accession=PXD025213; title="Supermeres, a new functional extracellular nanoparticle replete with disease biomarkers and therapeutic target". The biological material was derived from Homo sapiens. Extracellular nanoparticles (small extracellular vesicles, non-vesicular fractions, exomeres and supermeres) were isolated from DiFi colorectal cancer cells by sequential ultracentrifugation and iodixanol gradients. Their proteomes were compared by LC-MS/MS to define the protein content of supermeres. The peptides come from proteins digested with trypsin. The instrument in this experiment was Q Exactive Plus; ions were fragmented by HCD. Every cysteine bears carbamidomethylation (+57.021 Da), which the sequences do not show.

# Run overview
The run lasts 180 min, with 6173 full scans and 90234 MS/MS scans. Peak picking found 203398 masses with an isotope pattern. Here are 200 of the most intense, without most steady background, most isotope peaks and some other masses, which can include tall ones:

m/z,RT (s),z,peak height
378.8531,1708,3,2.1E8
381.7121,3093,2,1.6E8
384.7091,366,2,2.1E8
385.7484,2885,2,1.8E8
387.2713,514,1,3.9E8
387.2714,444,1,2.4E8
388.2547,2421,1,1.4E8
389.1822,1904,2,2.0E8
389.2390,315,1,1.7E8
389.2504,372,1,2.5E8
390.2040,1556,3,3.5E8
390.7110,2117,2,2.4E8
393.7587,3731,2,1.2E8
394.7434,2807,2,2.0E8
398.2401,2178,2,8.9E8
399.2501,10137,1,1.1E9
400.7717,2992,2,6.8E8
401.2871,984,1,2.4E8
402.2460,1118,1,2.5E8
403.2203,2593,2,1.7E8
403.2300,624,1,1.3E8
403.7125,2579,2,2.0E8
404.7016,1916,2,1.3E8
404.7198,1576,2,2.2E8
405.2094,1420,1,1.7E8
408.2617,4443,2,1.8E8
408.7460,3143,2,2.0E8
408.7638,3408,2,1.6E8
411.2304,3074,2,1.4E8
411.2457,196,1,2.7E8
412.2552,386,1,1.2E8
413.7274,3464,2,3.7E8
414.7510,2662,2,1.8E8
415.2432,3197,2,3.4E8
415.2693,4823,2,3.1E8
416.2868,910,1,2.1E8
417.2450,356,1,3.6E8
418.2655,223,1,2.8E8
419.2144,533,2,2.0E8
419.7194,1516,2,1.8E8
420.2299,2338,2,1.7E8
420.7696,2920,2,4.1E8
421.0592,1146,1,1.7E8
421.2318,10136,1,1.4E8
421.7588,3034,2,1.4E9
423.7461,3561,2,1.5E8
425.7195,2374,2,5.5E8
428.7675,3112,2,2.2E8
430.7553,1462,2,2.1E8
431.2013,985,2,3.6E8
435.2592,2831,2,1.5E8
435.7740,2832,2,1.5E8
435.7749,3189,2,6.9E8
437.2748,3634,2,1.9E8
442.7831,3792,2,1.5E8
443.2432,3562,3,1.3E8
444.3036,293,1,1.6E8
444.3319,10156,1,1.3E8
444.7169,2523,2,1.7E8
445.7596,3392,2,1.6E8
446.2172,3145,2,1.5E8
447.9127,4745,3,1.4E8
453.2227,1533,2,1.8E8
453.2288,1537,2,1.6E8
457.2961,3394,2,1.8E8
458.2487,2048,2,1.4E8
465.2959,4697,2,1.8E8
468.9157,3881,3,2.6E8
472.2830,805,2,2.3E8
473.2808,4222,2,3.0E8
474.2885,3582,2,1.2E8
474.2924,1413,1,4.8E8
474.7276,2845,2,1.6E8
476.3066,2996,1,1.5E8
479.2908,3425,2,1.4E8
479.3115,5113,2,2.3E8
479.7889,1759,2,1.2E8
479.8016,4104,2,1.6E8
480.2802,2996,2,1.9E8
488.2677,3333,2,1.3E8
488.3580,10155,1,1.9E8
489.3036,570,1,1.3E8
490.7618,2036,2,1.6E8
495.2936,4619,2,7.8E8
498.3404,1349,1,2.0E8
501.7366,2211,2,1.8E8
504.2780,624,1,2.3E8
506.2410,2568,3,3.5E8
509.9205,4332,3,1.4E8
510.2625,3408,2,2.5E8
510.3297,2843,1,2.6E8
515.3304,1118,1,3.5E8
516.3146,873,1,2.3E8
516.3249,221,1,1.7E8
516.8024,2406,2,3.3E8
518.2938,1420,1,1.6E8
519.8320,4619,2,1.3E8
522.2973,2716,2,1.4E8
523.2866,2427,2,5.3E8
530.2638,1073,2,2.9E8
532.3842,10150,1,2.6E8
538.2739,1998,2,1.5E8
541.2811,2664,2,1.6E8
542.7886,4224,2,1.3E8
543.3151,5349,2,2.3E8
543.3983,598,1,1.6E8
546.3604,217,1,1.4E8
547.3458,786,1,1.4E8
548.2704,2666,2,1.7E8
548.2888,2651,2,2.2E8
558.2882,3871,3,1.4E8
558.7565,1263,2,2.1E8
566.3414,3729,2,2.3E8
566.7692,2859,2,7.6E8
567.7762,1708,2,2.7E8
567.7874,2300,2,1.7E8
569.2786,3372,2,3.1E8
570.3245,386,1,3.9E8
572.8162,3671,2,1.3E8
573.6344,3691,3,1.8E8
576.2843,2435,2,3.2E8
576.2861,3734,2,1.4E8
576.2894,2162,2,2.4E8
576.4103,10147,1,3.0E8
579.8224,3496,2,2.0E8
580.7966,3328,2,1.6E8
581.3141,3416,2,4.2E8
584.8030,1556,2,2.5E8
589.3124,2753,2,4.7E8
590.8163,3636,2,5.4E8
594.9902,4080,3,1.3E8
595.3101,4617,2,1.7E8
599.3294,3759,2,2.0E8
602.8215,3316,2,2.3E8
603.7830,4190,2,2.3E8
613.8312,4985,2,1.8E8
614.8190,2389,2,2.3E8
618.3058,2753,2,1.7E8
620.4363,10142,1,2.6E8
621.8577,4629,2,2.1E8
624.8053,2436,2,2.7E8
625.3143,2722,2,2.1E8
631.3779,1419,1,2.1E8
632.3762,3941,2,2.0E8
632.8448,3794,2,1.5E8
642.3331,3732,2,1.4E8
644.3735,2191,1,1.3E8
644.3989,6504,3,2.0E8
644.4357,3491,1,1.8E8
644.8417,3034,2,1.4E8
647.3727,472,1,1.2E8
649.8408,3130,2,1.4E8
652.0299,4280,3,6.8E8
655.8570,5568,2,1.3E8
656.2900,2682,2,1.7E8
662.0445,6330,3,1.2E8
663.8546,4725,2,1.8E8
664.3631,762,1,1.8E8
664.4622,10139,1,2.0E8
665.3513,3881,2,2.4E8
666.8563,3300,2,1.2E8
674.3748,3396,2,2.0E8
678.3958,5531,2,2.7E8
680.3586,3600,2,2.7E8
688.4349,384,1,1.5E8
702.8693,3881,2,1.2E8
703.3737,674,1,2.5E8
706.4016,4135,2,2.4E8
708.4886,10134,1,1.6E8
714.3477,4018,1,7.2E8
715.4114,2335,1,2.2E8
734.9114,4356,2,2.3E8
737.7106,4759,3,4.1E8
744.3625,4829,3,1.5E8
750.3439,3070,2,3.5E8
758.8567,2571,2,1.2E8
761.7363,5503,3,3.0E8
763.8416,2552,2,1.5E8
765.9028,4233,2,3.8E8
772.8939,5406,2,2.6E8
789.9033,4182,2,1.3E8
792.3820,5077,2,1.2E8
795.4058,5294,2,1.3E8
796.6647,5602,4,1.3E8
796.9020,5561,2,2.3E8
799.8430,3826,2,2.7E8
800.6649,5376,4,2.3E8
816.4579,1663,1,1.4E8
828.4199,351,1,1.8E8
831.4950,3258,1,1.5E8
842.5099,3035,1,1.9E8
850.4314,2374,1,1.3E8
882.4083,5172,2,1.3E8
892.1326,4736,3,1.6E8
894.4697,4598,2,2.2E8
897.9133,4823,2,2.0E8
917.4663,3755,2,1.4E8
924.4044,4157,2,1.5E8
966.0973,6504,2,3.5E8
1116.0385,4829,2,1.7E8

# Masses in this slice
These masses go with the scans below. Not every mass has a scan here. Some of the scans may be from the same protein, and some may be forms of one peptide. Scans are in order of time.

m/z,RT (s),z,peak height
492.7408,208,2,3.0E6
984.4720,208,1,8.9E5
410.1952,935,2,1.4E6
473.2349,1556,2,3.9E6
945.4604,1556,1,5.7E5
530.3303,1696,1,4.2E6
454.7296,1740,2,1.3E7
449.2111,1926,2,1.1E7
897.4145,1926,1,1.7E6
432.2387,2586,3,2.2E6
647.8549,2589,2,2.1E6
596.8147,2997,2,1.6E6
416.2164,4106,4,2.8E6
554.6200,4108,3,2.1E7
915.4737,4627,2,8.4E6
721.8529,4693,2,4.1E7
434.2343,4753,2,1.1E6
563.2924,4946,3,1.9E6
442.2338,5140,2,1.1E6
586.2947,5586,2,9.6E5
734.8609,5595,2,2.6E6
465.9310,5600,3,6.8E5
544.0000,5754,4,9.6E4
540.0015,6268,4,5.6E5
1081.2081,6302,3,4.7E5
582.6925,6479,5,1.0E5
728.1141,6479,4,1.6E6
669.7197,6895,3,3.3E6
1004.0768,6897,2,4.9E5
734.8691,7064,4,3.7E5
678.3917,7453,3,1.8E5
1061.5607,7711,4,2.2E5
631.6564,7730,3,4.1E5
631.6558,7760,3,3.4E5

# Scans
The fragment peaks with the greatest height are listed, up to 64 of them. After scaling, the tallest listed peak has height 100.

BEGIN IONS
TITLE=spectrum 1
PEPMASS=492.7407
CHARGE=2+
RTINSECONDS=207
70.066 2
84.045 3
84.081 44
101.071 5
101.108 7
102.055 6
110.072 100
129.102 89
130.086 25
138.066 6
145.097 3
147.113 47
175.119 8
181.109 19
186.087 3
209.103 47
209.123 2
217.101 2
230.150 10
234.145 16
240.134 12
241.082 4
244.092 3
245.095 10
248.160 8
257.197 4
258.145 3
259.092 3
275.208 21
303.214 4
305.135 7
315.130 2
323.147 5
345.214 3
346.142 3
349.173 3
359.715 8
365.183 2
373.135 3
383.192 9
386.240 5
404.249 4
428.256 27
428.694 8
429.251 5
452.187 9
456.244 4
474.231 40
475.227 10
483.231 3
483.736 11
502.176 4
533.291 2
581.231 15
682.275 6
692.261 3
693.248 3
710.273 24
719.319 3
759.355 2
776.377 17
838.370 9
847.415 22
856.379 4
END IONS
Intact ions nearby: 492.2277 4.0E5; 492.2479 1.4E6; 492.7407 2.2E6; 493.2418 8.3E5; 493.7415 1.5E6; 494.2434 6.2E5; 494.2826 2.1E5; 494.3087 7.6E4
Peak identities:
mz,ion
147.11,y1
275.21,y2
404.25,y3
533.29,y4
776.38,y6
847.42,y7
209.10,b2
323.15,b3
452.19,b4
581.23,b5
710.27,b6
838.37,b7
129.10,y1-H2O
130.09,y1-NH3
257.20,y2-H2O
386.24,y3-H2O
258.15,y4-H2O^2
759.36,y6-NH3
305.14,b3-H2O
692.26,b6-H2O
693.25,b6-NH3
181.11,a2
682.28,a6
483.74,prec-H2O^2
186.09,internal AN
241.08,internal EE-H2O
244.09,internal NE
259.09,internal EE
315.13,internal ANE
373.14,internal NEE
502.18,internal NEEE
84.05,immonium E-H2O
84.08,immonium K-NH3
101.11,immonium K
102.06,immonium E
110.07,immonium H
Likeliest peptide: HANEEEKK (confidence 99%)
From: Villin-1 (VIL1, P09327)

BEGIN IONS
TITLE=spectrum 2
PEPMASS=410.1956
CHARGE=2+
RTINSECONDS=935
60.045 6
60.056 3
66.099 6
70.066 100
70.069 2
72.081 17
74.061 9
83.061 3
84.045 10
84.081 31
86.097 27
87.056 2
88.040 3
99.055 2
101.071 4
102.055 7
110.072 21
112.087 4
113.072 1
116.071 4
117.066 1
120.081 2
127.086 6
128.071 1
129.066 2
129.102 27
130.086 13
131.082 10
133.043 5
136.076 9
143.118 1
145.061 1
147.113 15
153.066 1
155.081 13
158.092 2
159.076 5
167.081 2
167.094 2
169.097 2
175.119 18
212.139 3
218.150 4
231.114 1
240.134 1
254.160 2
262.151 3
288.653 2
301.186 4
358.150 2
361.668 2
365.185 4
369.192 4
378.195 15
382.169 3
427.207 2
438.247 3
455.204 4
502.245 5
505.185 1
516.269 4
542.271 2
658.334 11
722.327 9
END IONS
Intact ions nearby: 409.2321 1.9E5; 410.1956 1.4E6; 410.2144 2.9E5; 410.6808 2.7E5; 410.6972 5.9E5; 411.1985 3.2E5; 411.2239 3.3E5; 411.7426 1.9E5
Peak identities:
mz,ion
147.11,y1
218.15,y2
365.19,y3
502.25,y4
722.33,y6
361.67,y6^2
155.08,b2
455.20,b4
129.10,y1-H2O
130.09,y1-NH3
301.19,y3-CH4SO
438.25,y4-CH4SO
658.33,y6-CH4SO
127.09,a2
427.21,a4
378.20,prec-CH4SO^2
358.15,internal GYH
505.19,internal GYHM[Oxidation]
70.07,immonium P
84.08,immonium K-NH3
110.07,immonium H
136.08,immonium Y
Likeliest peptide: PGYHM[Oxidation]AK (confidence 99%)
From: Glycogen phosphorylase, brain form (PYGB, P11216) (or a close relative)

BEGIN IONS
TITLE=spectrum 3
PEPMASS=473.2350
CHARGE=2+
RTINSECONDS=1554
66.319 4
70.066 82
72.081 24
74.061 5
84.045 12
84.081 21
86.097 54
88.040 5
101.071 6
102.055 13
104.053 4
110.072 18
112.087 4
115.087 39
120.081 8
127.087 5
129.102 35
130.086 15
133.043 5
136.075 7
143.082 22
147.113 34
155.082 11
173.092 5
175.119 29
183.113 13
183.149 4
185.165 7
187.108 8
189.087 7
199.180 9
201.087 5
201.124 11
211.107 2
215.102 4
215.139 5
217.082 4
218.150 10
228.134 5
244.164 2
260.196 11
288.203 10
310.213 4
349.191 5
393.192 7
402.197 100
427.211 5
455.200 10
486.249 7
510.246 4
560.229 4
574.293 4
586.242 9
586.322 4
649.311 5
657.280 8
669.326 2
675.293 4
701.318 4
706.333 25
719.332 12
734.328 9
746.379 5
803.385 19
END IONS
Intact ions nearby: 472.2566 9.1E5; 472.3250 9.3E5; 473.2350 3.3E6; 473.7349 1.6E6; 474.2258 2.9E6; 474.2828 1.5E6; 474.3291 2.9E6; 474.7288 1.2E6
Peak identities:
mz,ion
147.11,y1
218.15,y2
349.19,y3
486.25,y4
649.31,y5
706.33,y6
803.39,y7
402.20,y7^2
143.08,b2
129.10,y1-H2O
130.09,y1-NH3
201.12,y2-NH3
115.09,a2
127.09,internal PG-CO
155.08,internal PG
455.20,internal PGYH
586.24,internal PGYHM
657.28,internal PGYHMA
70.07,immonium P
84.08,immonium K-NH3
104.05,immonium M
110.07,immonium H
136.08,immonium Y
Likeliest peptide: AAPGYHMAK (confidence 99%)
From: Glycogen phosphorylase, brain form (PYGB, P11216) (or a close relative)

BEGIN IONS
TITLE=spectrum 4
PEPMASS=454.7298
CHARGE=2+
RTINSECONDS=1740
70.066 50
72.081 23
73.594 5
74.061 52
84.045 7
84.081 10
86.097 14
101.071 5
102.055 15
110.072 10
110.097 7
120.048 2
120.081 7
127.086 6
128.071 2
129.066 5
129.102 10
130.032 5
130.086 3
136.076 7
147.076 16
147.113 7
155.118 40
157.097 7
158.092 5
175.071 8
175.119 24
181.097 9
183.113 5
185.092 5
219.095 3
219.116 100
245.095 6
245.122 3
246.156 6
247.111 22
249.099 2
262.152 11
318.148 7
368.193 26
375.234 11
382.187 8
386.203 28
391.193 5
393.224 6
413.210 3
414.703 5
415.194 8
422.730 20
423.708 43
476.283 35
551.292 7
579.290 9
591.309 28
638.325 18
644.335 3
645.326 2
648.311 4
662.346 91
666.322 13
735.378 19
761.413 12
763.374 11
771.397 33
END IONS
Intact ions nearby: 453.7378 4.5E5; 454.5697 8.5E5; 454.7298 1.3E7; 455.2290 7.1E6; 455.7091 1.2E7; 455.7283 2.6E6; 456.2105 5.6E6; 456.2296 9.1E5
Peak identities:
mz,ion
175.12,y1
262.15,y2
375.23,y3
476.28,y4
591.31,y5
662.35,y6
761.41,y7
247.11,b2
318.15,b3
158.09,y1-NH3
245.12,y2-NH3
644.34,y6-H2O
645.33,y6-NH3
183.11,b2-CH4SO
120.05,a1
219.12,a2
422.73,prec-CH4SO^2
72.08,immonium V
74.06,immonium T
86.10,immonium L/I
Likeliest peptide: M[Oxidation]VADTISR (confidence 99%)
From: Villin-1 (VIL1, P09327)
Looks chimeric with: M[Oxidation]PSGEFAR/2 at m/z 455.71, with b2 245.10, y2 246.16, y3 393.22, y5 579.29, y6 666.32, y7 763.37

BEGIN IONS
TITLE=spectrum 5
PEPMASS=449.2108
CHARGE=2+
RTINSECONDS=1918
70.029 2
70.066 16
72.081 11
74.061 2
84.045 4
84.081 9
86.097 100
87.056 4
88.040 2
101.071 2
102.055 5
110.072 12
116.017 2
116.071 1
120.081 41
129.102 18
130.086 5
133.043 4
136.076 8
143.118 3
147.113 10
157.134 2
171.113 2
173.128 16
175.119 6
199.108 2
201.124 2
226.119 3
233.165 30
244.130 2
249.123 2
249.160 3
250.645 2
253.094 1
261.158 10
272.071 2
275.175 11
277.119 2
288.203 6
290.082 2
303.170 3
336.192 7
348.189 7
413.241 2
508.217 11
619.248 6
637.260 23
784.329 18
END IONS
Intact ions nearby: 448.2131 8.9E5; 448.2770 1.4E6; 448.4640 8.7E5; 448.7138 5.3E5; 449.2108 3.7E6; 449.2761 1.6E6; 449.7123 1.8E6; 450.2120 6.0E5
Peak identities:
mz,ion
147.11,y1
348.19,y3
508.22,y4
784.33,y6
261.16,b2
637.26,b5
129.10,y1-H2O
130.09,y1-NH3
244.13,y2-NH3
619.25,b5-H2O
233.17,a2
249.12,internal FE-CO
272.07,internal EC-H2O
277.12,internal FE
290.08,internal EC
84.05,immonium E-H2O
84.08,immonium K-NH3
86.10,immonium L/I
87.06,immonium N
102.06,immonium E
120.08,immonium F
133.04,immonium C(cam)
Likeliest peptide: LFECSNK (confidence 99%)
From: Villin-1 (VIL1, P09327) (or a close relative)

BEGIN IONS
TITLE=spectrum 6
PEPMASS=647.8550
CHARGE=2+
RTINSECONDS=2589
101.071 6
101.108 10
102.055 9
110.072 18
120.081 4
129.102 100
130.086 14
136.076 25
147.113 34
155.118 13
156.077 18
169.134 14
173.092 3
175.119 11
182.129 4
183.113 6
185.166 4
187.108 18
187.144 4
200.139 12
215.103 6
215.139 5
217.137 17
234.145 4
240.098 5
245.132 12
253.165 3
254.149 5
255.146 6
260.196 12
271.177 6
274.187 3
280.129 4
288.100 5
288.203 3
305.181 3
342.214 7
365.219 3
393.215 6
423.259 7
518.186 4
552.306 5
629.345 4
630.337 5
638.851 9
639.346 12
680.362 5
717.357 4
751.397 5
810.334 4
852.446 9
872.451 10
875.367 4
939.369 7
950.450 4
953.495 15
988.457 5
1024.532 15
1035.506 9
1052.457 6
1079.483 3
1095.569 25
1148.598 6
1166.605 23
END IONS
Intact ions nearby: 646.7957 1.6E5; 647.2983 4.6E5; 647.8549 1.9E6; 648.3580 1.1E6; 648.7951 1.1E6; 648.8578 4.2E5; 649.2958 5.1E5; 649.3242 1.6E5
Peak identities:
mz,ion
147.11,y1
260.20,y2
423.26,y3
552.31,y4
680.36,y5
751.40,y6
852.45,y7
953.50,y8
1024.53,y9
1095.57,y10
1166.61,y11
200.14,b2
271.18,b3
342.21,b4
872.45,b9
1035.51,b10
1148.60,b11
129.10,y1-H2O
130.09,y1-NH3
182.13,b2-H2O
183.11,b2-NH3
253.17,b3-H2O
254.15,b3-NH3
101.11,a1
638.85,prec-H2O^2
639.35,prec-NH3^2
173.09,internal AT
101.07,immonium Q
102.06,immonium E
136.08,immonium Y
Likeliest peptide: KAAATTAQEYLK (confidence 99%)
From: Villin-1 (VIL1, P09327)

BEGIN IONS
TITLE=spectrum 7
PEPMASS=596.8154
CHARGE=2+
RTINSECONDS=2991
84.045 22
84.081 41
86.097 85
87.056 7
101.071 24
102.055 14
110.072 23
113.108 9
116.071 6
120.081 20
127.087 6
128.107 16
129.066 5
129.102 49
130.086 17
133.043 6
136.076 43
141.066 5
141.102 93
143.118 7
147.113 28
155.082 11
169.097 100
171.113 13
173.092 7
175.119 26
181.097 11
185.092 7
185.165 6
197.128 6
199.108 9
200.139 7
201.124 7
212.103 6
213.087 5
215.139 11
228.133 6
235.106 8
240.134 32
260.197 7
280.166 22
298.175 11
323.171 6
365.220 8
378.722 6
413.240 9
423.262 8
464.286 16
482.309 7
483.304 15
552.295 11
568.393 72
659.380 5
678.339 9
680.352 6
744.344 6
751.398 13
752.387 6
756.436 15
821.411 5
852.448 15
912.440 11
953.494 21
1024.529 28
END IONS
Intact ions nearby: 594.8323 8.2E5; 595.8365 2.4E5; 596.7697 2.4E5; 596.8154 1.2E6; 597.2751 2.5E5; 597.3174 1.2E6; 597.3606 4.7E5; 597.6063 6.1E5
Against scan 6, the neutral mass is about 102.08 Da lighter. The peaks in common include that scan's y1, y2, y3, y6, y7, y8 and y9. Shifted by that mass: that scan's b3 to 169.10 (b2 here), b4 to 240.13 (b3 here).
Peak identities:
mz,ion
147.11,y1
260.20,y2
423.26,y3
751.40,y6
852.45,y7
953.49,y8
1024.53,y9
169.10,b2
240.13,b3
129.10,y1-H2O
130.09,y1-NH3
323.17,b4-H2O
141.10,a2
155.08,internal AT-H2O
173.09,internal AT
84.05,immonium E-H2O
84.08,immonium K-NH3
86.10,immonium L/I
101.07,immonium Q
102.06,immonium E
136.08,immonium Y
Likeliest peptide: [Delta:H(2)C(2)]-AAATTAQEYLK (confidence 80%)
From: Villin-1 (VIL1, P09327), if the peptide is right

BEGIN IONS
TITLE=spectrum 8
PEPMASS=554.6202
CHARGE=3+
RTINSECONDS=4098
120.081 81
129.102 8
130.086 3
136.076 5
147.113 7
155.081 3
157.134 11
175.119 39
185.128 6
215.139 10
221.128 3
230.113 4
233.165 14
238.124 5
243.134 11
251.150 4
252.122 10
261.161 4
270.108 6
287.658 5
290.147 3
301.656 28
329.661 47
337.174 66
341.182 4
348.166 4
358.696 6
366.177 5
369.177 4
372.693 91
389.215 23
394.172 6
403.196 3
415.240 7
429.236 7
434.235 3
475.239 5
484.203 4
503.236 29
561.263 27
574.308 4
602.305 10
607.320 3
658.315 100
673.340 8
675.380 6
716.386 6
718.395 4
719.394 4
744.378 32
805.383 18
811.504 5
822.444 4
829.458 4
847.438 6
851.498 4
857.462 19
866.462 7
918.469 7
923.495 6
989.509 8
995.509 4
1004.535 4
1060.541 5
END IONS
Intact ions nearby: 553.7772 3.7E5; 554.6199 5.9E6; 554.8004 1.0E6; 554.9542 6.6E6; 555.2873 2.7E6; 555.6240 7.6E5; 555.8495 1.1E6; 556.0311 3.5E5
Peak identities:
mz,ion
175.12,y1
290.15,y2
389.22,y3
561.26,y5
658.32,y6
329.66,y6^2
805.38,y7
403.20,y7^2
918.47,y8
989.51,y9
1060.54,y10
251.15,b2
366.18,b3
503.24,b4
252.12,b4^2
602.31,b5
301.66,b5^2
673.34,b6
337.17,b6^2
744.38,b7
372.69,b7^2
857.46,b8
429.24,b8^2
1004.54,b9
348.17,b3-H2O
475.24,a4
574.31,a5
716.39,a7
155.08,internal PG
157.13,internal AL-CO
185.13,internal AL
233.17,internal LF-CO
261.16,internal LF
270.11,internal PGD
369.18,internal PGDV
484.20,internal PGDVD
120.08,immonium F
Likeliest peptide: HLDHVAALFPGDVDR (confidence 99%)
From: Glycogen phosphorylase, brain form (PYGB, P11216)

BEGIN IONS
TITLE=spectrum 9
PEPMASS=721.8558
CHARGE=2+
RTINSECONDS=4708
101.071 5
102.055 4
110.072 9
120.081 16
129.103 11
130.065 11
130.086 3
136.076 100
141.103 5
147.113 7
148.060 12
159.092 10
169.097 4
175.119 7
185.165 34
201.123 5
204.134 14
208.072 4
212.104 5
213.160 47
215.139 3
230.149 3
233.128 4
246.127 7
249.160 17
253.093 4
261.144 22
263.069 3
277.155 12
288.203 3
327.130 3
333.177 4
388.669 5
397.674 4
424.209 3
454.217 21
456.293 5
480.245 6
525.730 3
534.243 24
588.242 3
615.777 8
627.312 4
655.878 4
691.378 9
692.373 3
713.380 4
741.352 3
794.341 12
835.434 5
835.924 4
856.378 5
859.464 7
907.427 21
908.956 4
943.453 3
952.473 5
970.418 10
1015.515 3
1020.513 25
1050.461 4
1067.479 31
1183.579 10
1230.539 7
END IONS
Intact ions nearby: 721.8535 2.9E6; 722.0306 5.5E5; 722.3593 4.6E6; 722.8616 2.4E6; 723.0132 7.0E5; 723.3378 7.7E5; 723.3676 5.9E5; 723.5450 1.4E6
Peak identities:
mz,ion
147.11,y1
204.13,y2
333.18,y3
480.25,y4
627.31,y5
741.35,y6
856.38,y7
970.42,y8
1067.48,y9
534.24,y9^2
1230.54,y10
615.78,y10^2
213.16,b2
129.10,y1-H2O
130.09,y1-NH3
1050.46,y9-NH3
525.73,y9-NH3^2
185.17,a2
212.10,internal PN
249.16,internal LY-CO
277.16,internal LY
327.13,internal PND
588.24,internal PNDNF
102.06,immonium E
120.08,immonium F
136.08,immonium Y
Likeliest peptide: VLYPNDNFFEGK (confidence 99%)
From: Glycogen phosphorylase, brain form (PYGB, P11216) (or a close relative)

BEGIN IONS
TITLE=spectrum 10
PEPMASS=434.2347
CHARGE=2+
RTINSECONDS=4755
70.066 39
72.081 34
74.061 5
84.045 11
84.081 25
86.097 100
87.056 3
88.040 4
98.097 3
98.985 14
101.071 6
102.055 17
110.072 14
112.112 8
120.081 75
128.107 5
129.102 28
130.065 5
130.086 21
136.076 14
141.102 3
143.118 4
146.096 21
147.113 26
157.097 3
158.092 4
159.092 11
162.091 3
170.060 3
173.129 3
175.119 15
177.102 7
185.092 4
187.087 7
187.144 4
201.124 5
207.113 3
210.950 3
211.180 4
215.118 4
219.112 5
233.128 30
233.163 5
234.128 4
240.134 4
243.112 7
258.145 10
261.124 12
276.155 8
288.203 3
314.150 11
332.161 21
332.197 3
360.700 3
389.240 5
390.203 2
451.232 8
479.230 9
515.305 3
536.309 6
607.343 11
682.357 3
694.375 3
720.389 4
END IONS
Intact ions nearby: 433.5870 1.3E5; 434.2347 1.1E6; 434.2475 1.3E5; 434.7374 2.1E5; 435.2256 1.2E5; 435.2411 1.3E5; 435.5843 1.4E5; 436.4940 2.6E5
Peak identities:
mz,ion
147.11,y1
276.16,y2
389.24,y3
536.31,y4
607.34,y5
694.38,y6
261.12,b2
332.16,b3
479.23,b4
129.10,y1-H2O
130.09,y1-NH3
258.15,y2-H2O
243.11,b2-H2O
314.15,b3-H2O
146.10,a1
233.13,a2
451.23,a4
219.11,internal AF
332.20,internal AFL
390.20,internal FLE
84.05,immonium E-H2O
84.08,immonium K-NH3
86.10,immonium L/I
102.06,immonium E
120.08,immonium F
Likeliest peptide: [Delta:H(2)C(2)]-FSAFLEK (confidence 85%)
From: Glycogen phosphorylase, brain form (PYGB, P11216)

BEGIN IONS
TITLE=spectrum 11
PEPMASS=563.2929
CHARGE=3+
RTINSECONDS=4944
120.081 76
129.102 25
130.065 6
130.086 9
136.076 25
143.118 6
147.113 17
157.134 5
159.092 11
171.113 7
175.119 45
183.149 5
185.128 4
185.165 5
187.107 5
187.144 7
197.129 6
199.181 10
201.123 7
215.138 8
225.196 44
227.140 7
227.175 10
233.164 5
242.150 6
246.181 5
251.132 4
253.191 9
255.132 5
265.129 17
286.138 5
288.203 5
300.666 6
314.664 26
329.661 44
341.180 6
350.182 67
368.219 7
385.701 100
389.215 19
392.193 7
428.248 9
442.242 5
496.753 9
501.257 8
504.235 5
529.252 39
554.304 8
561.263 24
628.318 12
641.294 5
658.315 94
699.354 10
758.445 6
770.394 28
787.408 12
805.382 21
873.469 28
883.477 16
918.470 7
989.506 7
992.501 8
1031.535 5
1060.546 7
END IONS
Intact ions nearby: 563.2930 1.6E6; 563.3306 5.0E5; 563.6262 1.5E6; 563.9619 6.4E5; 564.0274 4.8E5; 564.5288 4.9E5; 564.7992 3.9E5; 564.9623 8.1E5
Relative to scan 8, this peptide measures about 26.02 Da heavier. Recurring here: that scan's y3, y5, y6, y6^2, y7, y8, y9 and y10. Shifted by that mass, divided by the ion's charge: that scan's b3 to 392.19, b4 to 529.25, b4^2 to 265.13, b5 to 628.32, b5^2 to 314.66.
Peak identities:
mz,ion
175.12,y1
389.22,y3
561.26,y5
658.32,y6
329.66,y6^2
805.38,y7
918.47,y8
989.51,y9
1060.55,y10
392.19,b3
529.25,b4
265.13,b4^2
628.32,b5
314.66,b5^2
699.35,b6
350.18,b6^2
770.39,b7
385.70,b7^2
883.48,b8
442.24,b8^2
641.29,y6-NH3
341.18,b6-H2O^2
501.26,a4
143.12,internal VA-CO
157.13,internal AL-CO
171.11,internal VA
185.13,internal AL
242.15,internal VAA
120.08,immonium F
Likeliest peptide: [Delta:H(2)C(2)]-HLDHVAALFPGDVDR (confidence 85%)
From: Glycogen phosphorylase, brain form (PYGB, P11216)

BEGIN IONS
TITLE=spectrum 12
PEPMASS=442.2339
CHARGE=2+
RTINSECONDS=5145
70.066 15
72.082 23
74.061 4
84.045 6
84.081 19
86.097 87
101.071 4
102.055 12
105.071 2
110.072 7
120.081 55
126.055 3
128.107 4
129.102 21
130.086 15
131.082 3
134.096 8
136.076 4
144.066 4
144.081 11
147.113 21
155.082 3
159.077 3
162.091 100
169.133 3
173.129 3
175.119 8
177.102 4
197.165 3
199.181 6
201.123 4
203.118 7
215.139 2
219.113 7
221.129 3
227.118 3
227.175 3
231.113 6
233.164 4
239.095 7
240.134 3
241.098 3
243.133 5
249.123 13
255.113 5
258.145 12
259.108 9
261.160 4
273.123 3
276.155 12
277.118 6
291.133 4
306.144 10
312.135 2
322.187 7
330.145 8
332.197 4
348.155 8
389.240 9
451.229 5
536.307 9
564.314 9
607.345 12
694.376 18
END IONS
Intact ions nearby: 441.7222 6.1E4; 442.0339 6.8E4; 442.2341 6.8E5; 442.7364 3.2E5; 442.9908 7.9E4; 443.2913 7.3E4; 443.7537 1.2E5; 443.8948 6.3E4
Against scan 10, the neutral mass is about 16.00 Da heavier. Recurring here: scan 10's y1, y2, y3, y4, y5 and y6. Shifted by that mass: scan 10's b2 to 277.12, b3 to 348.16.
Peak identities:
mz,ion
147.11,y1
276.16,y2
389.24,y3
536.31,y4
607.35,y5
694.38,y6
277.12,b2
348.16,b3
129.10,y1-H2O
130.09,y1-NH3
258.15,y2-H2O
259.11,b2-H2O
330.15,b3-H2O
162.09,a1
249.12,a2
131.08,internal SA-CO
159.08,internal SA
215.14,internal LE-CO
219.11,internal AF
233.16,internal FL-CO
243.13,internal LE
261.16,internal FL
306.14,internal SAF
332.20,internal AFL
84.05,immonium E-H2O
84.08,immonium K-NH3
86.10,immonium L/I
102.06,immonium E
120.08,immonium F
Likeliest peptide: [Acetyl]-FSAFLEK (confidence 85%)
From: Glycogen phosphorylase, brain form (PYGB, P11216)

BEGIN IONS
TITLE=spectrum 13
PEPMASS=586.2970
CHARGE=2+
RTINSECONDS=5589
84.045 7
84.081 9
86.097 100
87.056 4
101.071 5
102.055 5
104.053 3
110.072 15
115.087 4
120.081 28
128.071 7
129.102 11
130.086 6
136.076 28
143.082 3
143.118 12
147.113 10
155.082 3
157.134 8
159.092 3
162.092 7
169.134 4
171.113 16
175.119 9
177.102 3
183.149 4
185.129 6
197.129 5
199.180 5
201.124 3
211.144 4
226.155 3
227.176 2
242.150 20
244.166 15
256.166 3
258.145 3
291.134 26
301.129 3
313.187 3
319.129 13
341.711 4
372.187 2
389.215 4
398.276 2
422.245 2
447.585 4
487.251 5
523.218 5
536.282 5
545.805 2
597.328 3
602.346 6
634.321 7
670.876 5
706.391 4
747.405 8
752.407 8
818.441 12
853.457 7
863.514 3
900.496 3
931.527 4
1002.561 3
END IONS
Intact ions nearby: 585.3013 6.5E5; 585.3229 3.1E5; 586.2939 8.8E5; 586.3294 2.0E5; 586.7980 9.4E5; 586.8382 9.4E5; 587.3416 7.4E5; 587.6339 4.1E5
Peak identities:
mz,ion
147.11,y1
389.22,y3
536.28,y4
706.39,y6
853.46,y7
319.13,b2
523.22,b4
129.10,y1-H2O
130.09,y1-NH3
258.15,y2-NH3
372.19,y3-NH3
162.09,a1
291.13,a2
143.12,internal GI-CO
171.11,internal GI
84.05,immonium E-H2O
84.08,immonium K-NH3
86.10,immonium L/I
87.06,immonium N
101.07,immonium Q
102.06,immonium E
120.08,immonium F
136.08,immonium Y
Likeliest peptide: [Delta:H(2)C(2)]-YEFGIFNQK (confidence 75%)
From: Glycogen phosphorylase, brain form (PYGB, P11216) (or a close relative), if the peptide is right

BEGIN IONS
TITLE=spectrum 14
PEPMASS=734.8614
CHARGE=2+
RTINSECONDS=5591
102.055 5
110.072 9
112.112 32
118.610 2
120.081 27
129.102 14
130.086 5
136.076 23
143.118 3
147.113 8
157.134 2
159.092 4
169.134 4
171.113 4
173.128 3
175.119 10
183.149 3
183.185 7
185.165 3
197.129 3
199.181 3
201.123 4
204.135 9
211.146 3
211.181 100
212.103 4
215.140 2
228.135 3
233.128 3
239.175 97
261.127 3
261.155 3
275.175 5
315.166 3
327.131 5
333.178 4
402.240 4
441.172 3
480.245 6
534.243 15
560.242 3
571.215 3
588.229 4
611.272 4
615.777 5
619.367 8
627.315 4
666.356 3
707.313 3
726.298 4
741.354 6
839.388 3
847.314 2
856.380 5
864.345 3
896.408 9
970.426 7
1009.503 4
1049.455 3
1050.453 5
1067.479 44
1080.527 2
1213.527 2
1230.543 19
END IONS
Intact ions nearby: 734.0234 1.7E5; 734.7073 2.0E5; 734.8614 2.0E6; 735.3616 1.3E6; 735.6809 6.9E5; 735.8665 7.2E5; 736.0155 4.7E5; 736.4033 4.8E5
Relative to scan 9, this peptide measures about 26.01 Da heavier. Recurring here: scan 9's y5, y6, y7, y8, y9, y9^2, y10 and y10^2. Moved by the same mass: scan 9's b2 to 239.18.
Peak identities:
mz,ion
147.11,y1
204.14,y2
333.18,y3
480.25,y4
627.32,y5
741.35,y6
856.38,y7
970.43,y8
1067.48,y9
534.24,y9^2
1230.54,y10
615.78,y10^2
239.18,b2
402.24,b3
129.10,y1-H2O
130.09,y1-NH3
315.17,y3-H2O
1050.45,y9-NH3
1213.53,y10-NH3
211.18,a2
212.10,internal PN
327.13,internal PND
441.17,internal PNDN
102.06,immonium E
120.08,immonium F
136.08,immonium Y
Likeliest peptide: [Delta:H(2)C(2)]-VLYPNDNFFEGK (confidence 80%)
From: Glycogen phosphorylase, brain form (PYGB, P11216) (or a close relative), if the peptide is right

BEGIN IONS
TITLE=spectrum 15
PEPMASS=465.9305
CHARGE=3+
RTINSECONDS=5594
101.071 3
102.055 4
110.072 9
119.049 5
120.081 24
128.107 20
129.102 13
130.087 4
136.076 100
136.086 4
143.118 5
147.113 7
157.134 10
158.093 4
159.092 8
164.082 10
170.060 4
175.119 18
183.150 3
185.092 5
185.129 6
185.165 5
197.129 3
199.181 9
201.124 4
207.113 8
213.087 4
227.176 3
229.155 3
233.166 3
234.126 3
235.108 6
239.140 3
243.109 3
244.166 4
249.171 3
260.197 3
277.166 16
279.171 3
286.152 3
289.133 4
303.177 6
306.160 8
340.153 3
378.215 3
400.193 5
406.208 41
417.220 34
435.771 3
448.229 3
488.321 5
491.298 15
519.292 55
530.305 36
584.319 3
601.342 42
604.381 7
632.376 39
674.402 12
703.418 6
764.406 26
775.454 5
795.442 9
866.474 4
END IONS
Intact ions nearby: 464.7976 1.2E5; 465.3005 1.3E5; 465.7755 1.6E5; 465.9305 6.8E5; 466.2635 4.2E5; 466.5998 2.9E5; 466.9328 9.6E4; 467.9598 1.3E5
Peak identities:
mz,ion
175.12,y1
303.18,y2
417.22,y3
530.31,y4
601.34,y5
764.41,y6
164.08,b1
277.17,b2
406.21,b3
519.29,b4
632.38,b5
795.44,b6
866.47,b7
158.09,y1-NH3
286.15,y2-NH3
400.19,y3-NH3
584.32,y5-NH3
136.09,a1
249.17,a2
378.22,a3
491.30,a4
604.38,a5
157.13,internal AI-CO
185.13,internal AI
199.18,internal II-CO
207.11,internal YA-CO
227.18,internal II
235.11,internal YA
243.11,internal NQ
101.07,immonium Q
102.06,immonium E
110.07,immonium H
136.08,immonium Y
Likeliest peptide: [Delta:H(2)C(2)]-HLEIIYAINQR (confidence 85%)
From: Glycogen phosphorylase, brain form (PYGB, P11216)

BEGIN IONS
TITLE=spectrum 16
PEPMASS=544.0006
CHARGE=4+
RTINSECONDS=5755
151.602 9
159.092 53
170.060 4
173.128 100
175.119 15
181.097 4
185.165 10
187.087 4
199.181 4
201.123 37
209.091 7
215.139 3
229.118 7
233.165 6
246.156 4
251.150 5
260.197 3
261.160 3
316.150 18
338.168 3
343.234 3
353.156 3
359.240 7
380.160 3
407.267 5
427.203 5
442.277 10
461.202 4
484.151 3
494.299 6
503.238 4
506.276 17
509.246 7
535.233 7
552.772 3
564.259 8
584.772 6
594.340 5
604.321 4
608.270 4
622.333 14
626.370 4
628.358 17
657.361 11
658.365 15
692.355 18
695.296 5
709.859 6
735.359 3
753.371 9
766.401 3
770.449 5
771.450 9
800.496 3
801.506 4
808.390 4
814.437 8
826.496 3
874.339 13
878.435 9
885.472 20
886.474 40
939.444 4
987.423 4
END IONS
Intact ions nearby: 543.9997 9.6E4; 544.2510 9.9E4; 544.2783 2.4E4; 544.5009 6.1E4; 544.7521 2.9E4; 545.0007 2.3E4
Peak identities:
mz,ion
175.12,y1
427.20,y3
564.26,y4
695.30,y5
808.39,y6
535.23,y8^2
584.77,y9^2
503.24,y8-CH4SO^2
552.77,y9-CH4SO^2
209.09,b2-H2O
484.15,b4-H2O
380.16,b6-H2O^2
874.34,b7-H2O
987.42,b8-H2O
Likeliest peptide: EPDCFKDIVNM[Oxidation]LMHHDR (confidence 90%)
From: Glycogen phosphorylase, brain form (PYGB, P11216)

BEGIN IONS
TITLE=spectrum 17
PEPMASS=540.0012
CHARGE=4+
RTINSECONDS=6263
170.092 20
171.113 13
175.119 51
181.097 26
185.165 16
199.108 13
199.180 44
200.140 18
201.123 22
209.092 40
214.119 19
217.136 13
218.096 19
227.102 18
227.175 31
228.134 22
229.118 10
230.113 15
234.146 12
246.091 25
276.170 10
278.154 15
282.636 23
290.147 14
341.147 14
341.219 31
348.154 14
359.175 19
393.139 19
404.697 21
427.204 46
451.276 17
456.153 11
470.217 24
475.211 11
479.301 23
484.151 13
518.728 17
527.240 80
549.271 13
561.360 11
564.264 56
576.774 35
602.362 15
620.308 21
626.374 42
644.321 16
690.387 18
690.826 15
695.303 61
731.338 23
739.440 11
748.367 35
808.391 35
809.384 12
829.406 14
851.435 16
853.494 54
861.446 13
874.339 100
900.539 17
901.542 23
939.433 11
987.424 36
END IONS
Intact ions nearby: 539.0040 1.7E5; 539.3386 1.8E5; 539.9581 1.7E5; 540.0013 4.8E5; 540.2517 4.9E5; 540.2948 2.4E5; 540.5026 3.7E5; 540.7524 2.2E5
Against scan 16, the neutral mass is about 16.00 Da lighter. Shared peaks include that scan's y1, y3, y4, y5 and y6. Moved by the same mass, divided by the ion's charge: that scan's y8^2 to 527.24, y9^2 to 576.77.
Peak identities:
mz,ion
175.12,y1
290.15,y2
427.20,y3
564.26,y4
282.64,y4^2
695.30,y5
348.15,y5^2
808.39,y6
404.70,y6^2
939.43,y7
470.22,y7^2
527.24,y8^2
576.77,y9^2
690.83,y11^2
227.10,b2
518.73,y8-NH3^2
209.09,b2-H2O
484.15,b4-H2O
874.34,b7-H2O
987.42,b8-H2O
199.11,a2
201.12,internal DI-CO
214.12,internal VN
218.10,internal NM-CO
229.12,internal DI
246.09,internal NM
276.17,internal FK
359.18,internal NML
Likeliest peptide: EPDCFKDIVNMLMHHDR (confidence 99%)
From: Glycogen phosphorylase, brain form (PYGB, P11216)

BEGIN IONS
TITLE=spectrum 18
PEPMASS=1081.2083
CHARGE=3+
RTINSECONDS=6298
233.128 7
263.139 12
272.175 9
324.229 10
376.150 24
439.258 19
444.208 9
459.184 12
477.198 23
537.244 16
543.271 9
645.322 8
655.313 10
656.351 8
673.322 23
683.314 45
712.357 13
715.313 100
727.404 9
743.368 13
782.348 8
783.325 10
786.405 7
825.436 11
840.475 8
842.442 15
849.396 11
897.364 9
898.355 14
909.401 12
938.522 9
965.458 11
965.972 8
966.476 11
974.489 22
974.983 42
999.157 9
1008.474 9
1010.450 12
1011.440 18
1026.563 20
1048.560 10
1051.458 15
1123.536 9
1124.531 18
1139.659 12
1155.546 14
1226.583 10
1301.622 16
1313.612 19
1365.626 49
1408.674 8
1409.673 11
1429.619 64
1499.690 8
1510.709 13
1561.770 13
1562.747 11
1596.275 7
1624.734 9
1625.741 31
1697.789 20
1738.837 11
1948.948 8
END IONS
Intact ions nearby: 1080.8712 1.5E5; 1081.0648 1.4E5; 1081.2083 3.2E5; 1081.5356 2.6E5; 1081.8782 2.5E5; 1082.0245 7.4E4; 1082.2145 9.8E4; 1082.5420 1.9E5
Peak identities:
mz,ion
537.24,y4
965.46,y8
1313.61,y11
743.37,b6
842.44,b7
1026.56,b9
272.18,a2
Likeliest peptide: WLDTQVVLAMPYDTPVPGYKNNTVNTM[Oxidation]R via the M+2 peak (confidence 55%)
From: Glycogen phosphorylase, brain form (PYGB, P11216), if the peptide is right

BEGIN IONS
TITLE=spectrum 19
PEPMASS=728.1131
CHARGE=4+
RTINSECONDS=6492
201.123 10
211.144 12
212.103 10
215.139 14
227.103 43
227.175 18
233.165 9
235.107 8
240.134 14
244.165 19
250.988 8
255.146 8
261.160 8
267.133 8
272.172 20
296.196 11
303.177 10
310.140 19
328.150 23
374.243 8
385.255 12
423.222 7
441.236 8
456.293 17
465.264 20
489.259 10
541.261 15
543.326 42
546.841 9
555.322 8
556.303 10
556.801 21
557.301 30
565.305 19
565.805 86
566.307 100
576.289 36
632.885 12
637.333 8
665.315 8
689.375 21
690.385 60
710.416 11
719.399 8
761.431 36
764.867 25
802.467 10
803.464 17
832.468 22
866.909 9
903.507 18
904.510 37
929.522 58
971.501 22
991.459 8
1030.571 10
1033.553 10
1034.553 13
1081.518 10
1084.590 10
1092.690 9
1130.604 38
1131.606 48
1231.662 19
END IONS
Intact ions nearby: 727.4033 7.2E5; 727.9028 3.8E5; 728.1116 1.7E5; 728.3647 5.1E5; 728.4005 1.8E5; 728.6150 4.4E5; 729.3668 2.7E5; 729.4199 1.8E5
Peak identities:
mz,ion
272.17,y2
385.26,y3
456.29,y4
543.33,y5
761.43,y7
832.47,y8
929.52,y9
465.26,y9^2
1030.57,y10
637.33,b5
1081.52,b9
541.26,b9^2
665.32,b11^2
764.87,b13^2
866.91,b15^2
255.15,y2-NH3
240.13,b2-H2O
Likeliest peptide: KEEHLSIEDFTQAFGM[Oxidation]TPAAFSALPR (confidence 99%)
From: Villin-1 (VIL1, P09327)

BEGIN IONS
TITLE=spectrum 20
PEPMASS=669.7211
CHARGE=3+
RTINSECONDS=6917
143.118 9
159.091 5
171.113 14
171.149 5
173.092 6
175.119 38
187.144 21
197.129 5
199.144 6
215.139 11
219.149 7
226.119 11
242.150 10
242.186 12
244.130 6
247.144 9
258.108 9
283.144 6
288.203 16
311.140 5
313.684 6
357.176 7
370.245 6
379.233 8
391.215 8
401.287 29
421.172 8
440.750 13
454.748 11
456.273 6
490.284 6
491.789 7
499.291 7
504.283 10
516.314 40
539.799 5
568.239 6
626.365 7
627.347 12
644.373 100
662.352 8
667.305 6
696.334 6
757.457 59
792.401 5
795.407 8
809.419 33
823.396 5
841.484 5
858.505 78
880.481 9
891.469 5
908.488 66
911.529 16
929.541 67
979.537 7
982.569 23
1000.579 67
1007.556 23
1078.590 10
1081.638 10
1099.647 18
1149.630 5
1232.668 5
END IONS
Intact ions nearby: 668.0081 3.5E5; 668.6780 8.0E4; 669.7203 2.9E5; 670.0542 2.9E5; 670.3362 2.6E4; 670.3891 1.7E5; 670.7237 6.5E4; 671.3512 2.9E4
Peak identities:
mz,ion
175.12,y1
288.20,y2
401.29,y3
516.31,y4
644.37,y5
757.46,y6
379.23,y6^2
858.51,y7
929.54,y8
1000.58,y9
1099.65,y10
242.19,b2
370.25,b3
499.29,b4
662.35,b5
809.42,b6
908.49,b7
454.75,b7^2
1007.56,b8
504.28,b8^2
1078.59,b9
539.80,b9^2
1149.63,b10
626.37,y5-H2O
627.35,y5-NH3
313.68,y5-H2O^2
841.48,y7-NH3
911.53,y8-H2O
456.27,y8-H2O^2
982.57,y9-H2O
491.79,y9-H2O^2
1081.64,y10-H2O
792.40,b6-NH3
891.47,b7-NH3
1232.67,b11-H2O
795.41,b14-NH3^2
143.12,internal VA-CO
171.11,internal VA
171.15,internal VV-CO
173.09,internal AT
187.14,internal TL-CO
197.13,internal TL-H2O
199.14,internal VV
215.14,internal TL
219.15,internal FV-CO
226.12,internal AAT-H2O
242.15,internal LQ
244.13,internal AAT
247.14,internal FV
258.11,internal QE
283.14,internal YF-CO
311.14,internal YF
357.18,internal LQD
421.17,internal QEY
568.24,internal QEYF
Likeliest peptide: LKQEYFVVAATLQDIIR (confidence 99%)
From: Glycogen phosphorylase, brain form (PYGB, P11216) (or a close relative)

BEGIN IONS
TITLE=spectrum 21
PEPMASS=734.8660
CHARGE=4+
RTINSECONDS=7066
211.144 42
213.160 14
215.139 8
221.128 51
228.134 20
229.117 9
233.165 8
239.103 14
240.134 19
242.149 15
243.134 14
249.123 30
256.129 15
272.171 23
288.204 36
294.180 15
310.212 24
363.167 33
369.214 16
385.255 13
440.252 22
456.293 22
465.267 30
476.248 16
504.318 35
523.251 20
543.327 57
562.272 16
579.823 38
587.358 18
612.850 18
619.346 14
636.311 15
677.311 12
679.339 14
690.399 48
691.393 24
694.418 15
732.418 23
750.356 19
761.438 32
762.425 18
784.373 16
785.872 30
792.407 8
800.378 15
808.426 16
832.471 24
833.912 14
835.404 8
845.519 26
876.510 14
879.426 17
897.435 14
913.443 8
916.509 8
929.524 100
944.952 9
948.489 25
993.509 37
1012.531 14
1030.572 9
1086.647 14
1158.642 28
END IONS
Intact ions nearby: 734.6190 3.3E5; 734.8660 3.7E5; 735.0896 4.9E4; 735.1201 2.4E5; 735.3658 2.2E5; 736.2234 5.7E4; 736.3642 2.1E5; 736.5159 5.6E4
Peak identities: no ion series assigned
Likeliest peptide: unidentified

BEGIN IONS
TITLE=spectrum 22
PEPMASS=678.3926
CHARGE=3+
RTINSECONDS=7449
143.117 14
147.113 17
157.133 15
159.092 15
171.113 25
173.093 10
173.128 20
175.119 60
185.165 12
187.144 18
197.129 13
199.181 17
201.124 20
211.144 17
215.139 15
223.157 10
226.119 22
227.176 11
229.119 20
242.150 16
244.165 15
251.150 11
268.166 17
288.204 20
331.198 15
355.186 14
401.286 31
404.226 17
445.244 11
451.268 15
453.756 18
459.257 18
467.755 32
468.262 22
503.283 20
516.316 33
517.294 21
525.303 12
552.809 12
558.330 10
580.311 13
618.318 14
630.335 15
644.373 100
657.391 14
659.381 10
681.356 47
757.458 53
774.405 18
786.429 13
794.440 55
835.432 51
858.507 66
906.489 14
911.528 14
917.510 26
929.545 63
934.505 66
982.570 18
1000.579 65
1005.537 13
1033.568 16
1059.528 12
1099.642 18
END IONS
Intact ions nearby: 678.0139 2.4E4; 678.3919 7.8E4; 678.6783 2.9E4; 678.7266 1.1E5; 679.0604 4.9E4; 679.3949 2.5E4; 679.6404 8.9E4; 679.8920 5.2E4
Against scan 20, the neutral mass is about 26.01 Da heavier. The peaks in common include that scan's y3, y4, y5, y6, y7, y8, y9 and y10. Moved by the same mass, divided by the ion's charge: that scan's b4 to 525.30, b6 to 835.43, b7 to 934.51, b7^2 to 467.76, b8 to 1033.57.
Peak identities:
mz,ion
175.12,y1
288.20,y2
401.29,y3
516.32,y4
644.37,y5
757.46,y6
858.51,y7
929.55,y8
1000.58,y9
1099.64,y10
525.30,b4
835.43,b6
934.51,b7
467.76,b7^2
1033.57,b8
517.29,b8^2
552.81,b9^2
911.53,y8-H2O
982.57,y9-H2O
630.34,b11-NH3^2
143.12,internal VA-CO
171.11,internal VA
173.09,internal AT
187.14,internal TL-CO
197.13,internal TL-H2O
199.18,internal II-CO
201.12,internal DI-CO
215.14,internal TL
227.18,internal II
229.12,internal DI
242.15,internal LQ
Likeliest peptide: [Delta:H(2)C(2)]-LKQEYFVVAATLQDIIR (confidence 75%)
From: Glycogen phosphorylase, brain form (PYGB, P11216) (or a close relative), if the peptide is right

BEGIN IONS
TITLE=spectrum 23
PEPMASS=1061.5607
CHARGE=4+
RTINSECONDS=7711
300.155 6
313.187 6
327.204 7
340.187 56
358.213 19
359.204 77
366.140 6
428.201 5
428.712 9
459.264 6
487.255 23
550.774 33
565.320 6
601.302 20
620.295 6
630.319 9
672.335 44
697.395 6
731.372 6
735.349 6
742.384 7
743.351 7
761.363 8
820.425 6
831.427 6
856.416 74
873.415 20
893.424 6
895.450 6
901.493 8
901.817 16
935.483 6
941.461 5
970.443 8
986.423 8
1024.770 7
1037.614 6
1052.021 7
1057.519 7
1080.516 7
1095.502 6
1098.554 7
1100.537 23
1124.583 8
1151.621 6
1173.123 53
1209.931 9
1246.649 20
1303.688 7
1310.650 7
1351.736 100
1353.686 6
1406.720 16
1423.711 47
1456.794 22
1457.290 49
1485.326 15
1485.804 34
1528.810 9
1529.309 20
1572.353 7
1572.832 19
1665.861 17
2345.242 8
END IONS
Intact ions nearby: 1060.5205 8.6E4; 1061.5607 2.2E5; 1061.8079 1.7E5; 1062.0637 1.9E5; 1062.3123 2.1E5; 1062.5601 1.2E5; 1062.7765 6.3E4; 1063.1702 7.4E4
Peak identities:
mz,ion
359.20,y3
630.32,y6
856.42,y8
428.71,y8^2
1098.55,y10
1423.71,y13
1665.86,y15
1124.58,y20^2
2345.24,y21
1173.12,y21^2
1246.65,y22^2
831.43,y22^3
1351.74,y24^2
901.49,y24^3
1456.79,y26^2
1485.33,y27^2
1528.81,y28^2
1572.35,y29^2
340.19,b3
487.26,b4
601.30,b5
672.34,b6
873.42,b8
1100.54,b10
1080.52,y10-H2O
970.44,b9-NH3
459.26,a4
327.20,internal LVN
358.21,internal PIF
697.40,internal PIFPLE
1457.29,y26^2+i
1529.31,y28^2+i
Likeliest peptide: [Delta:H(2)C(2)]-VDVFNANSNLSSGPLPIFPLEQLVNKPVEELPEGVDPSR (confidence 90%)
From: Villin-1 (VIL1, P09327)

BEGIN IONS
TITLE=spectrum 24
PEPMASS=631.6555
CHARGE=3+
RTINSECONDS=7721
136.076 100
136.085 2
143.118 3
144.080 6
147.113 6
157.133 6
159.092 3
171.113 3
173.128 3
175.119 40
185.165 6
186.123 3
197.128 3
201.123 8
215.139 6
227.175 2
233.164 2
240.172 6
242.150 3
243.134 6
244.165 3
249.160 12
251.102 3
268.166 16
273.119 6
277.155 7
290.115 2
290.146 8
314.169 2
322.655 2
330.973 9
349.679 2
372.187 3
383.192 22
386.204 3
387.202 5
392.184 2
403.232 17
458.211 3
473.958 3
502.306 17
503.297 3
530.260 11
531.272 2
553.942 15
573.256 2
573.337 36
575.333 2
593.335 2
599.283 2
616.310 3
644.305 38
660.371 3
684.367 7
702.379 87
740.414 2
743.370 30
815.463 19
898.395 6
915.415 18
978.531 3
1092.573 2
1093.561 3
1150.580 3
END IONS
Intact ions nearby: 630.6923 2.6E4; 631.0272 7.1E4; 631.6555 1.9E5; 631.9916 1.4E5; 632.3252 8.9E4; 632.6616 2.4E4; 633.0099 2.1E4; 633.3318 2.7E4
Peak identities:
mz,ion
175.12,y1
290.15,y2
403.23,y3
502.31,y4
573.34,y5
702.38,y6
815.46,y7
978.53,y8
1093.56,y9
1150.58,y10
268.17,b2
383.19,b3
530.26,b4
644.31,b5
743.37,b6
915.42,b8
273.12,y2-NH3
386.20,y3-NH3
684.37,y6-H2O
898.40,b8-NH3
240.17,a2
616.31,a5
143.12,internal AV-CO
171.11,internal AV
215.14,internal IE-CO
243.13,internal IE
249.16,internal YI-CO
277.16,internal YI
314.17,internal IEA
392.18,internal DYI
136.08,immonium Y
Likeliest peptide: [Delta:H(2)C(2)]-LQDFNVGDYIEAVLDR (confidence 90%)
From: Glycogen phosphorylase, brain form (PYGB, P11216)

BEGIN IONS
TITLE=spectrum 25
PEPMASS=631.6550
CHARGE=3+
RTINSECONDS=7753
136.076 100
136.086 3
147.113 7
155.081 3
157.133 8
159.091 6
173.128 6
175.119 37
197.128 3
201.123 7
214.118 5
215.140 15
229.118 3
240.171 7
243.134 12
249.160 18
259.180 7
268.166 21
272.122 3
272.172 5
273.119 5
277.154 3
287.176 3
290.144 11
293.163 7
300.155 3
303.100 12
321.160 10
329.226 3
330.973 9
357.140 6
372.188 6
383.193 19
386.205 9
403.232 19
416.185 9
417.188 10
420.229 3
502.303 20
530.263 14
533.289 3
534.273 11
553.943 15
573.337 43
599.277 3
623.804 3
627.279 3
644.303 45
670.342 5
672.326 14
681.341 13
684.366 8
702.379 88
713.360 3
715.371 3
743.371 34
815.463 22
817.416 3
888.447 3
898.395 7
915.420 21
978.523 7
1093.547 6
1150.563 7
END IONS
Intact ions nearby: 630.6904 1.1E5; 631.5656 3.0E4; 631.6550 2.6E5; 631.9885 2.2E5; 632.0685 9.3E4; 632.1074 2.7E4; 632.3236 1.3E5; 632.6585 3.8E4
Same precursor as scan 24. Shared peaks include that scan's y3, y4, y5, y6, y7, y8, y9 and y10.
Peak identities:
mz,ion
175.12,y1
290.14,y2
403.23,y3
502.30,y4
573.34,y5
287.18,y5^2
702.38,y6
815.46,y7
978.52,y8
1093.55,y9
1150.56,y10
268.17,b2
383.19,b3
530.26,b4
644.30,b5
743.37,b6
915.42,b8
273.12,y2-NH3
386.21,y3-NH3
684.37,y6-H2O
627.28,b5-NH3
898.40,b8-NH3
240.17,a2
201.12,internal LD-CO
214.12,internal NV
215.14,internal IE-CO
229.12,internal LD
243.13,internal IE
249.16,internal YI-CO
272.12,internal VGD
277.15,internal YI
300.16,internal EAV
136.08,immonium Y
Likeliest peptide: [Delta:H(2)C(2)]-LQDFNVGDYIEAVLDR (confidence 90%)
From: Glycogen phosphorylase, brain form (PYGB, P11216)

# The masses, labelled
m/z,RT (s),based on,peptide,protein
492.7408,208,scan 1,HANEEEKK,VIL1
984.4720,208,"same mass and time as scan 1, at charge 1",HANEEEKK,VIL1
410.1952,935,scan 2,PGYHM[Oxidation]AK,PYGB (or a close relative)
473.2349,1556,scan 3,AAPGYHMAK,PYGB (or a close relative)
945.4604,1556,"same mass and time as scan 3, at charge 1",AAPGYHMAK,PYGB (or a close relative)
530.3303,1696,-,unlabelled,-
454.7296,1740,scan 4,M[Oxidation]VADTISR,VIL1
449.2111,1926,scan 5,LFECSNK,VIL1 (or a close relative)
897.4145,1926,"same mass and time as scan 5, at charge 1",LFECSNK,VIL1 (or a close relative)
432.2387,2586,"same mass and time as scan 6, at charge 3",KAAATTAQEYLK,VIL1
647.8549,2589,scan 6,KAAATTAQEYLK,VIL1
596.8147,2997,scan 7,[Delta:H(2)C(2)]-AAATTAQEYLK (uncertain),"VIL1, if the peptide is right"
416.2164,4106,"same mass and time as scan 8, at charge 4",HLDHVAALFPGDVDR,PYGB
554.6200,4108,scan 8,HLDHVAALFPGDVDR,PYGB
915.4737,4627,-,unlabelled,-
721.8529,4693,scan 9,VLYPNDNFFEGK,PYGB (or a close relative)
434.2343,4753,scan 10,[Delta:H(2)C(2)]-FSAFLEK,PYGB
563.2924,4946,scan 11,[Delta:H(2)C(2)]-HLDHVAALFPGDVDR,PYGB
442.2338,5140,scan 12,[Acetyl]-FSAFLEK,PYGB
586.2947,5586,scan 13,[Delta:H(2)C(2)]-YEFGIFNQK (uncertain),"PYGB (or a close relative), if the peptide is right"
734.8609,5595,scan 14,[Delta:H(2)C(2)]-VLYPNDNFFEGK (uncertain),"PYGB (or a close relative), if the peptide is right"
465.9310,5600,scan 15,[Delta:H(2)C(2)]-HLEIIYAINQR,PYGB
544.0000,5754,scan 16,EPDCFKDIVNM[Oxidation]LMHHDR,PYGB
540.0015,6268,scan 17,EPDCFKDIVNMLMHHDR,PYGB
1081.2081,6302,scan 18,WLDTQVVLAMPYDTPVPGYKNNTVNTM[Oxidation]R via the M+2 peak (uncertain),"PYGB, if the peptide is right"
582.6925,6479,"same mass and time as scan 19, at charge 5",KEEHLSIEDFTQAFGM[Oxidation]TPAAFSALPR,VIL1
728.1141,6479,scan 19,KEEHLSIEDFTQAFGM[Oxidation]TPAAFSALPR,VIL1
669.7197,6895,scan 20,LKQEYFVVAATLQDIIR,PYGB (or a close relative)
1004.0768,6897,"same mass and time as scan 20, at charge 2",LKQEYFVVAATLQDIIR,PYGB (or a close relative)
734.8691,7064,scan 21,unlabelled,-
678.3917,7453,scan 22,[Delta:H(2)C(2)]-LKQEYFVVAATLQDIIR (uncertain),"PYGB (or a close relative), if the peptide is right"
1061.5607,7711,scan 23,[Delta:H(2)C(2)]-VDVFNANSNLSSGPLPIFPLEQLVNKPVEELPEGVDPSR,VIL1
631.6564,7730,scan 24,[Delta:H(2)C(2)]-LQDFNVGDYIEAVLDR,PYGB
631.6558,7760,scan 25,[Delta:H(2)C(2)]-LQDFNVGDYIEAVLDR,PYGB

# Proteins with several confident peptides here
- Scans 1, 4, 5, 6, 19 and 23: 6 peptides of Villin-1 (VIL1, P09327). These scans cover residues 572-579, 621-627, 665-683 and 750-814 of its 827 residues. 1 of the peptides could also come from a close relative. Scan 7 may belong here too.
- Scans 2, 3, 8, 9, 10, 11, 12, 15, 16, 17, 20, 24 and 25: 9 peptides of Glycogen phosphorylase, brain form (PYGB, P11216). These scans cover residues 255-270, 279-290, 294-310, 400-425, 546-552, 610-618 and 755-771 of its 843 residues. 4 of the peptides could also come from a close relative. Scans 13, 14, 18 and 22 may belong here too.